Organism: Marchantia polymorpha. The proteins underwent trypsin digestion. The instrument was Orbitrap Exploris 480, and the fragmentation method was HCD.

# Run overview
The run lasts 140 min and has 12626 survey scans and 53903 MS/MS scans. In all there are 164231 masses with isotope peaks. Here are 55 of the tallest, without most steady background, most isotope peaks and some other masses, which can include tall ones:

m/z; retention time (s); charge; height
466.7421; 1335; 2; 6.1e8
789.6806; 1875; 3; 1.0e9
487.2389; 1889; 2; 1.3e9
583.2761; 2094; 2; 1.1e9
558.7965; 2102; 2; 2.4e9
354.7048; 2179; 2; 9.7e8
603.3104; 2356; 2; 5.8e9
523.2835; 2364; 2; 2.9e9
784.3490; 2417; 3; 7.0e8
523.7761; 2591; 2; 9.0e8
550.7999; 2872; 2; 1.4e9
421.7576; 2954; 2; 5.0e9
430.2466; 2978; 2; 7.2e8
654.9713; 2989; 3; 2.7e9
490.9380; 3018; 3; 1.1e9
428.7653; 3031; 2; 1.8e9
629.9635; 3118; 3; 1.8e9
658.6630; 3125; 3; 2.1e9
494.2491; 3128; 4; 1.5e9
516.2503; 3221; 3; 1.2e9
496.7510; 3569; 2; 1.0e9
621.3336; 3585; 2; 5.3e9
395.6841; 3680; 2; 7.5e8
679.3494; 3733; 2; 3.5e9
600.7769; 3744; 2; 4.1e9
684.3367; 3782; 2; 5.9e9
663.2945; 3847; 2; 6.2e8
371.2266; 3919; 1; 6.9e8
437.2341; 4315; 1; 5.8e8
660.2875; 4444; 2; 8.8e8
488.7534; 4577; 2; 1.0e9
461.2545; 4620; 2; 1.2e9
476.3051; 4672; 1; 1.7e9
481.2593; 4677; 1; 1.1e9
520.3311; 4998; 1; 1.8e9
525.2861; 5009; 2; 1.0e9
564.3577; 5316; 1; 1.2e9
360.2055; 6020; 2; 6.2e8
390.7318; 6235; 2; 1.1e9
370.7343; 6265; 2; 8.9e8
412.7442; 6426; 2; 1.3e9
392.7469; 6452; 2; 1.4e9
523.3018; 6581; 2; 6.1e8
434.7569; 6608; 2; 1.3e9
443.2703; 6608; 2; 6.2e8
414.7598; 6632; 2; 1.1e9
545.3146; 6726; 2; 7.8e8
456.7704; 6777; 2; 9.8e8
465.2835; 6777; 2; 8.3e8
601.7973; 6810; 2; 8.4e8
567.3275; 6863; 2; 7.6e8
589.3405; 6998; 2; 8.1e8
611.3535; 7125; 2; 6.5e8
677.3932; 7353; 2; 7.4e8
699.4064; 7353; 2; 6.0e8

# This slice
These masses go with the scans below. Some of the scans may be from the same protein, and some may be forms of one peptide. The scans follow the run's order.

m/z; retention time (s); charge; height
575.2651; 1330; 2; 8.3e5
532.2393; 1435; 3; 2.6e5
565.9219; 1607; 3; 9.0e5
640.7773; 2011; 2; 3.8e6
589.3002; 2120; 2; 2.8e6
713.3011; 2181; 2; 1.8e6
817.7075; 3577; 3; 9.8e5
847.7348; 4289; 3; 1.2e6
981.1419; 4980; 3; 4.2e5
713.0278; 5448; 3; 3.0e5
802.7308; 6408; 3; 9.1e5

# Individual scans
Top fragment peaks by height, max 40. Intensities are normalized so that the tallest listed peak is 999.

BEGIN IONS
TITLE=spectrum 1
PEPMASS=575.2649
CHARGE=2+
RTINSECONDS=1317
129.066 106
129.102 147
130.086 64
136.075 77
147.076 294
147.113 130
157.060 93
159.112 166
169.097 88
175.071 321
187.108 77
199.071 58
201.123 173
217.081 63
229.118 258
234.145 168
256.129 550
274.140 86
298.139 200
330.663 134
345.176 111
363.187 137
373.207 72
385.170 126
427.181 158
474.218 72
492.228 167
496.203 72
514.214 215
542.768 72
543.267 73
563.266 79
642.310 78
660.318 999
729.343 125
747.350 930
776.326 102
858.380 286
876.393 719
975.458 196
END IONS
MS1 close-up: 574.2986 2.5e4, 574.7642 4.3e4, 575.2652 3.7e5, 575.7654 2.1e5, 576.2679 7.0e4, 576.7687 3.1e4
Candidates, best first:
  SSVESPAEESK (99%)
Assigned peaks:
  147.11 y(1)
  234.15 y(2)
  363.19 y(3)
  492.23 y(4)
  563.27 y(5)
  660.32 y(6)
  330.66 y(6)²⁺
  747.35 y(7)
  876.39 y(8)
  975.46 y(9)
  175.07 b(2)
  274.14 b(3)
  129.10 y(1)-H2O
  130.09 y(1)-NH3
  345.18 y(3)-H2O
  474.22 y(4)-H2O
  642.31 y(6)-H2O
  729.34 y(7)-H2O
  858.38 y(8)-H2O
  157.06 b(2)-H2O
  256.13 b(3)-H2O
  385.17 b(4)-H2O
  147.08 a(2)
  159.11 internal SV-CO
  169.10 internal PA
  187.11 internal SV
  199.07 internal ES-H2O
  201.12 internal VE-CO
  217.08 internal ES
  229.12 internal VE
  298.14 internal PAE
  427.18 internal PAEE
  514.21 internal PAEES

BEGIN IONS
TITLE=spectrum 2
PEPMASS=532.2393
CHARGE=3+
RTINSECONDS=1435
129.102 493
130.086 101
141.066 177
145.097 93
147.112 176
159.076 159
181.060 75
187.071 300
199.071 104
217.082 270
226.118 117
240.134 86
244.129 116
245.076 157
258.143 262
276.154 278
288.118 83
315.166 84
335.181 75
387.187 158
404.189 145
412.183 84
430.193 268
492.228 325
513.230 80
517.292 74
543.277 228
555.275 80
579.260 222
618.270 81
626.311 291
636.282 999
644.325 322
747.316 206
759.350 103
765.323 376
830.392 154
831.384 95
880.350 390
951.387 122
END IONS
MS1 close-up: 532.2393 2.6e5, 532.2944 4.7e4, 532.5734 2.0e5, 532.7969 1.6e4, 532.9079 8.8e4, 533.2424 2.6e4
Candidates, best first:
  ADKDLTADEGSSEEK (99%)
Assigned peaks:
  147.11 y(1)
  276.15 y(2)
  492.23 y(4)
  579.26 y(5)
  636.28 y(6)
  765.32 y(7)
  880.35 y(8)
  951.39 y(9)
  187.07 b(2)
  315.17 b(3)
  430.19 b(4)
  543.28 b(5)
  644.33 b(6)
  830.39 b(8)
  129.10 y(1)-H2O
  130.09 y(1)-NH3
  258.14 y(2)-H2O
  387.19 y(3)-H2O
  618.27 y(6)-H2O
  747.32 y(7)-H2O
  412.18 b(4)-H2O
  626.31 b(6)-H2O
  159.08 a(2)
  199.07 internal SE-H2O
  217.08 internal SE
  244.13 internal DK
  245.08 internal DE
  288.12 internal TAD

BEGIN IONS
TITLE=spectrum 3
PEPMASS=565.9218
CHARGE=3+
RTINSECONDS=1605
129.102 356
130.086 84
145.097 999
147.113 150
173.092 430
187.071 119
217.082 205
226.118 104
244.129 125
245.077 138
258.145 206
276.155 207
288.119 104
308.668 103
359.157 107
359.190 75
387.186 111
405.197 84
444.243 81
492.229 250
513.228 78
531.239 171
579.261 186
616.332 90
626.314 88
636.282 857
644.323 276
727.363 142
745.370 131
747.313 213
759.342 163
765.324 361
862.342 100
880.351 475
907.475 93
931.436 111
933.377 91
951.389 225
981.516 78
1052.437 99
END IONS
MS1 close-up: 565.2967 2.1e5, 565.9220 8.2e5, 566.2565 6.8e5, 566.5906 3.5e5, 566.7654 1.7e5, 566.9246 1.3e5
Compared with scan 2, this peptide measures about 101.05 Da heavier. Shared peaks include that scan's y(1), y(2), y(4), y(5), y(6), y(7), y(8) and y(9). Moved by the same mass: that scan's b(2) to 288.12 (b(3) here), b(4) to 531.24 (b(5) here), b(5) to 644.32 (b(6) here), b(6) to 745.37 (b(7) here), b(8) to 931.44 (b(9) here).
Candidates, best first:
  TADKDLTADEGSSEEK (99%)
Assigned peaks:
  147.11 y(1)
  276.16 y(2)
  405.20 y(3)
  492.23 y(4)
  579.26 y(5)
  636.28 y(6)
  765.32 y(7)
  880.35 y(8)
  951.39 y(9)
  1052.44 y(10)
  173.09 b(2)
  288.12 b(3)
  531.24 b(5)
  644.32 b(6)
  745.37 b(7)
  931.44 b(9)
  129.10 y(1)-H2O
  130.09 y(1)-NH3
  258.15 y(2)-H2O
  387.19 y(3)-H2O
  747.31 y(7)-H2O
  862.34 y(8)-H2O
  933.38 y(9)-H2O
  513.23 b(5)-H2O
  626.31 b(6)-H2O
  727.36 b(7)-H2O
  145.10 a(2)
  616.33 a(6)
  187.07 internal AD
  217.08 internal SE
  244.13 internal DK
  245.08 internal DE
  359.16 internal DKD

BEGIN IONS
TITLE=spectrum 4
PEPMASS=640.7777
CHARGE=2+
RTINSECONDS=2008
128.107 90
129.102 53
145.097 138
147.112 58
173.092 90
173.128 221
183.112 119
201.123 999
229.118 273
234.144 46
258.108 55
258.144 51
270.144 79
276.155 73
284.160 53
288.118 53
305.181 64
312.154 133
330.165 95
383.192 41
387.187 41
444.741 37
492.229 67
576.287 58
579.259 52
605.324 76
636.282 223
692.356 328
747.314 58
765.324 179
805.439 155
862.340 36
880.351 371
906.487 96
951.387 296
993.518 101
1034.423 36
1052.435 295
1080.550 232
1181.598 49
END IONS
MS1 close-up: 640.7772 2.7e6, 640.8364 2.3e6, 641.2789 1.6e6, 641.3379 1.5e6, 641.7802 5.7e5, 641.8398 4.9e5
Against scan 2, this peptide measures about 314.16 Da lighter. Recurring here: that scan's y(1), y(2), y(4), y(5), y(6), y(7), y(8) and y(9). Shifted by that mass: scan 2's b(5) to 229.12 (b(2) here), b(6) to 330.17 (b(3) here).
Candidates, best first:
  DLTADEGSSEEK (99%)
Assigned peaks:
  147.11 y(1)
  276.16 y(2)
  492.23 y(4)
  579.26 y(5)
  636.28 y(6)
  765.32 y(7)
  880.35 y(8)
  951.39 y(9)
  1052.44 y(10)
  229.12 b(2)
  330.17 b(3)
  129.10 y(1)-H2O
  258.14 y(2)-H2O
  387.19 y(3)-H2O
  747.31 y(7)-H2O
  862.34 y(8)-H2O
  1034.42 y(10)-H2O
  312.15 b(3)-H2O
  383.19 b(4)-H2O
  201.12 a(2)
  145.10 internal TA-CO
  173.09 internal TA
  288.12 internal TAD

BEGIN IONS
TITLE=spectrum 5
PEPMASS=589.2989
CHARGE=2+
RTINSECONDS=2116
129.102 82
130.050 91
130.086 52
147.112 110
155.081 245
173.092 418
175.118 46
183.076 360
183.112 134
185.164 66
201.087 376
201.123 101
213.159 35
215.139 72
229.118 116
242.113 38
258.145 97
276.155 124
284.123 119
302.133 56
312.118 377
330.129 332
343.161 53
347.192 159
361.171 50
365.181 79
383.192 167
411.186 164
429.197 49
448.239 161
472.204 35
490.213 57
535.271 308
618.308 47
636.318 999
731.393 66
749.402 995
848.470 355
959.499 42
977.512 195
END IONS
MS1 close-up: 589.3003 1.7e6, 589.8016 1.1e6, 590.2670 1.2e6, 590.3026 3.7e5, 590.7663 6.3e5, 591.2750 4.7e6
Candidates, best first:
  EAEVITSTAEK (99%)
Assigned peaks:
  147.11 y(1)
  276.16 y(2)
  347.19 y(3)
  448.24 y(4)
  535.27 y(5)
  636.32 y(6)
  749.40 y(7)
  848.47 y(8)
  977.51 y(9)
  201.09 b(2)
  330.13 b(3)
  429.20 b(4)
  129.10 y(1)-H2O
  130.09 y(1)-NH3
  258.15 y(2)-H2O
  618.31 y(6)-H2O
  731.39 y(7)-H2O
  959.50 y(9)-H2O
  183.08 b(2)-H2O
  312.12 b(3)-H2O
  411.19 b(4)-H2O
  173.09 a(2)
  302.13 a(3)
  185.16 internal VI-CO
  201.12 internal EV-CO
  213.16 internal VI
  215.14 internal IT
  229.12 internal EV
  361.17 internal TSTA

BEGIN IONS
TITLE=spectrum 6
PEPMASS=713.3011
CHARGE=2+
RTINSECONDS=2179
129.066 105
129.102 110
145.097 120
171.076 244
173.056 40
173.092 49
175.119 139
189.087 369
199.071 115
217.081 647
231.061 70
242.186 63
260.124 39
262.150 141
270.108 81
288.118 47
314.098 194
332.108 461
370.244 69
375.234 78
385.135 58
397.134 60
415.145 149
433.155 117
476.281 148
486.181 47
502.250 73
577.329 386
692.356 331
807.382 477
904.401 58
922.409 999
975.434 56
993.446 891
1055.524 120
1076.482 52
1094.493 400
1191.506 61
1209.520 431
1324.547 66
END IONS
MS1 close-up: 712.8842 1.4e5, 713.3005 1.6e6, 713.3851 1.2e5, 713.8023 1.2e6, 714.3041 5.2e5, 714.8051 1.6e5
Candidates, best first:
  TDDTADDDTTLSR (99%)
Assigned peaks:
  175.12 y(1)
  262.15 y(2)
  375.23 y(3)
  476.28 y(4)
  577.33 y(5)
  692.36 y(6)
  807.38 y(7)
  922.41 y(8)
  993.45 y(9)
  1094.49 y(10)
  1209.52 y(11)
  1324.55 y(12)
  217.08 b(2)
  332.11 b(3)
  433.16 b(4)
  904.40 y(8)-H2O
  975.43 y(9)-H2O
  1076.48 y(10)-H2O
  1191.51 y(11)-H2O
  199.07 b(2)-H2O
  314.10 b(3)-H2O
  415.15 b(4)-H2O
  486.18 b(5)-H2O
  189.09 a(2)
  145.10 internal TA-CO
  173.09 internal TA
  231.06 internal DD
  270.11 internal DTA-H2O
  288.12 internal DTA

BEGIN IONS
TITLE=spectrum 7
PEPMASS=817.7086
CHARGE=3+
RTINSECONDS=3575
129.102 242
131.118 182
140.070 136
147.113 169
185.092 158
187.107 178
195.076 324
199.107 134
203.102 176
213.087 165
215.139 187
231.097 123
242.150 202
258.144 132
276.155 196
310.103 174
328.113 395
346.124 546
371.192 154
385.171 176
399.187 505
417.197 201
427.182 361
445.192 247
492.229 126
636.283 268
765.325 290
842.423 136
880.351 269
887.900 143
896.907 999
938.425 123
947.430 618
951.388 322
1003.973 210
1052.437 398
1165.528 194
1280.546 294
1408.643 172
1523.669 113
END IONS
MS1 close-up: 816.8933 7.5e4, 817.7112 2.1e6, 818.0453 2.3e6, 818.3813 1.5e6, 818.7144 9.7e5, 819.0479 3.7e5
Relative to scan 3, the neutral mass is about 755.36 Da heavier. Shared peaks include scan 3's y(1), y(2), y(4), y(6), y(7), y(8), y(9) and y(10).
Candidates, best first:
  ETDVITPTADKDLTADEGSSEEK (99%)
Assigned peaks:
  147.11 y(1)
  276.16 y(2)
  203.10 y(3)²⁺
  492.23 y(4)
  636.28 y(6)
  765.33 y(7)
  880.35 y(8)
  951.39 y(9)
  1052.44 y(10)
  1165.53 y(11)
  1280.55 y(12)
  1408.64 y(13)
  1523.67 y(14)
  896.91 y(17)²⁺
  947.43 y(18)²⁺
  1003.97 y(19)²⁺
  231.10 b(2)
  346.12 b(3)
  445.19 b(4)
  129.10 y(1)-H2O
  258.14 y(2)-H2O
  887.90 y(17)-H2O²⁺
  938.43 y(18)-H2O²⁺
  213.09 b(2)-H2O
  328.11 b(3)-H2O
  427.18 b(4)-H2O
  417.20 a(4)
  199.11 internal TP
  215.14 internal IT
  371.19 internal TPTA
  385.17 internal PTAD

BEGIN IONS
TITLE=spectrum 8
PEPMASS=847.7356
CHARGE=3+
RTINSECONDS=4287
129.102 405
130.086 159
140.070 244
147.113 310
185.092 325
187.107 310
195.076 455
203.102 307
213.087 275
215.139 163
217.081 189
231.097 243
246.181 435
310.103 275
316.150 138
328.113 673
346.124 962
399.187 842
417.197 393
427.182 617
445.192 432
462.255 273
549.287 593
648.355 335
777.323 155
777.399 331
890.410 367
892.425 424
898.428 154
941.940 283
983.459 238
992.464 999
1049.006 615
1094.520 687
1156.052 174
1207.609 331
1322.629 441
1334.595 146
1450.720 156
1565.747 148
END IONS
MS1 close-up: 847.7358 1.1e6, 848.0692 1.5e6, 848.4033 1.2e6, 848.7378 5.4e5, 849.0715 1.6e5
Candidates, best first:
  ETDVITSTEDKDLTTDEVSSEVK (99%)
Assigned peaks:
  147.11 y(1)
  246.18 y(2)
  462.26 y(4)
  549.29 y(5)
  648.36 y(6)
  777.40 y(7)
  892.43 y(8)
  1094.52 y(10)
  1207.61 y(11)
  1322.63 y(12)
  1450.72 y(13)
  1565.75 y(14)
  898.43 y(16)²⁺
  941.94 y(17)²⁺
  992.46 y(18)²⁺
  1049.01 y(19)²⁺
  1156.05 y(21)²⁺
  231.10 b(2)
  346.12 b(3)
  445.19 b(4)
  1334.60 b(12)
  129.10 y(1)-H2O
  130.09 y(1)-NH3
  983.46 y(18)-H2O²⁺
  213.09 b(2)-H2O
  328.11 b(3)-H2O
  427.18 b(4)-H2O
  203.10 a(2)
  417.20 a(4)
  187.11 internal VS
  215.14 internal IT
  217.08 internal TD
  316.15 internal TDV

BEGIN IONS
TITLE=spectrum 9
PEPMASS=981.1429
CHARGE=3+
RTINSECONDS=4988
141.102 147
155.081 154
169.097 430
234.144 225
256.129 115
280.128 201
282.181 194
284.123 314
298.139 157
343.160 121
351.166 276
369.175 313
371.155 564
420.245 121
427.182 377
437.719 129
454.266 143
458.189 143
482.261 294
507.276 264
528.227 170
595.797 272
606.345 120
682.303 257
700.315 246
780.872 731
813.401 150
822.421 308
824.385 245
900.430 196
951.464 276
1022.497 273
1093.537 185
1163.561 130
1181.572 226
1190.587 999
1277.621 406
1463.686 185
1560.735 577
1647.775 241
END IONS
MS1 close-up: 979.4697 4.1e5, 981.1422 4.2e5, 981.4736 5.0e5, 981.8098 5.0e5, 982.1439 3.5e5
Candidates, best first:
  EAPALPEAETTAISPGESPAAESEVSSVSK (99%)
Assigned peaks:
  234.14 y(2)
  420.25 y(4)
  507.28 y(5)
  606.35 y(6)
  822.42 y(8)
  951.46 y(9)
  1022.50 y(10)
  1093.54 y(11)
  1190.59 y(12)
  595.80 y(12)²⁺
  1277.62 y(13)
  1463.69 y(15)
  1560.74 y(16)
  780.87 y(16)²⁺
  1647.78 y(17)
  824.39 y(17)²⁺
  298.14 b(3)
  369.18 b(4)
  482.26 b(5)
  1181.57 b(12)
  280.13 b(3)-H2O
  351.17 b(4)-H2O
  1163.56 b(12)-H2O
  454.27 a(5)
  141.10 internal AP-CO
  155.08 internal PG
  169.10 internal AP
  256.13 internal SPA
  282.18 internal PAL
  284.12 internal PGE
  371.16 internal SPGE
  427.18 internal PEAE
  528.23 internal PEAET

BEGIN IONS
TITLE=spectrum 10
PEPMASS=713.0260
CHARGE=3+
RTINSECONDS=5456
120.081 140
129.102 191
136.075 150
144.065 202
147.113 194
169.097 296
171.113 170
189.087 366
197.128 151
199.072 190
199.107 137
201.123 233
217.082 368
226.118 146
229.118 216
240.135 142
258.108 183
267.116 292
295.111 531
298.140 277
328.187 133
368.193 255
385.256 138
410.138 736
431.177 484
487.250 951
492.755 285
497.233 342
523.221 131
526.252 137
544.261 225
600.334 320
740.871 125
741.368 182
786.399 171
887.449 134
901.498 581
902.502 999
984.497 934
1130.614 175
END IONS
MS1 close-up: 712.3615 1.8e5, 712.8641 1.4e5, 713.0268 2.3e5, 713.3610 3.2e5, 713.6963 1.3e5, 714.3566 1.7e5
Candidates, best first:
  DTVDIIPAAQEPTADLPQDK (50%)
  DTVDILPAAQEPTADLPQDK (50%)
Assigned peaks (first sequence):
  147.11 y(1)
  487.25 y(4)
  600.33 y(5)
  786.40 y(7)
  887.45 y(8)
  984.50 y(9)
  492.76 y(9)²⁺
  740.87 y(14)²⁺
  217.08 b(2)
  431.18 b(4)
  544.26 b(5)
  129.10 y(1)-H2O
  199.07 b(2)-H2O
  298.14 b(3)-H2O
  526.25 b(5)-H2O
  189.09 a(2)
  169.10 internal PA
  171.11 internal PT-CO
  199.11 internal PT
  201.12 internal TV
  226.12 internal PQ
  229.12 internal DI
  240.14 internal PAA
  258.11 internal QE
  328.19 internal VDI
  368.19 internal PAAQ
  497.23 internal PAAQE
  741.37 y(14)²⁺+i

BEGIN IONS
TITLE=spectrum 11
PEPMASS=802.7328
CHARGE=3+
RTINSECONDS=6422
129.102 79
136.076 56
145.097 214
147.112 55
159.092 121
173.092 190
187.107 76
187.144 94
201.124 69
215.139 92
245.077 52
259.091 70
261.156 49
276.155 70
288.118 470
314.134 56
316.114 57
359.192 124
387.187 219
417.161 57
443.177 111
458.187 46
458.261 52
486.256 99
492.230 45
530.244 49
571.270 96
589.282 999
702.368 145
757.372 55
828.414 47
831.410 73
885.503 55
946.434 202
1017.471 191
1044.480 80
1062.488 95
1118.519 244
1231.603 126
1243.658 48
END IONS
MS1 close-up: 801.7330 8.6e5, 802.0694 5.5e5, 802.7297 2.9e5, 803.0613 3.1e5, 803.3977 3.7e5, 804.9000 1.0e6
Candidates, best first:
  TADVVTSTADTILTADEIPSEEK (99%)
Assigned peaks:
  147.11 y(1)
  276.16 y(2)
  492.23 y(4)
  589.28 y(5)
  702.37 y(6)
  831.41 y(7)
  946.43 y(8)
  1017.47 y(9)
  1118.52 y(10)
  1231.60 y(11)
  173.09 b(2)
  288.12 b(3)
  387.19 b(4)
  486.26 b(5)
  1062.49 b(11)
  129.10 y(1)-H2O
  571.27 y(5)-H2O
  757.37 b(8)-H2O
  828.41 b(9)-H2O
  1044.48 b(11)-H2O
  145.10 a(2)
  359.19 a(4)
  458.26 a(5)
  187.14 internal TI-CO
  201.12 internal VT
  215.14 internal TI
  245.08 internal DE
  259.09 internal EE
  314.13 internal PSE
  316.11 internal ADE
  417.16 internal TADE
  443.18 internal PSEE

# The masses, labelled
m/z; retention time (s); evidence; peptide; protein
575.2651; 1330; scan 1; SSVESPAEESK; Uncharacterized protein (A0A2R6WKH0)
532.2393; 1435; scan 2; ADKDLTADEGSSEEK; Uncharacterized protein (A0A2R6WKH0)
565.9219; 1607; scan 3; TADKDLTADEGSSEEK; Uncharacterized protein (A0A2R6WKH0)
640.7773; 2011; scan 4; DLTADEGSSEEK; Uncharacterized protein (A0A2R6WKH0)
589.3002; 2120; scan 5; EAEVITSTAEK; Uncharacterized protein (A0A2R6WKH0)
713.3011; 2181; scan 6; TDDTADDDTTLSR; Uncharacterized protein (A0A2R6WKH0)
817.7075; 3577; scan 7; ETDVITPTADKDLTADEGSSEEK; Uncharacterized protein (A0A2R6WKH0)
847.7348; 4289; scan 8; ETDVITSTEDKDLTTDEVSSEVK; Uncharacterized protein (A0A2R6WKH0)
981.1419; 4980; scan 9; EAPALPEAETTAISPGESPAAESEVSSVSK; Uncharacterized protein (A0A2R6WKH0)
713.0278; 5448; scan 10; DTVDIIPAAQEPTADLPQDK (I or L uncertain); Uncharacterized protein (A0A2R6WKH0)
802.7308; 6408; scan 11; TADVVTSTADTILTADEIPSEEK; Uncharacterized protein (A0A2R6WKH0)

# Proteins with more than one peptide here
- Scans 1, 2, 3, 4, 5, 6, 7, 8, 9, 10 and 11: 11 peptides of Uncharacterized protein (MARPO_0081s0068, A0A2R6WKH0). These scans cover residues 1537-1556, 1916-1938, 2150-2172, 2486-2538, 2612-2624, 2713-2723 and 2749-2759 of its 9934 residues.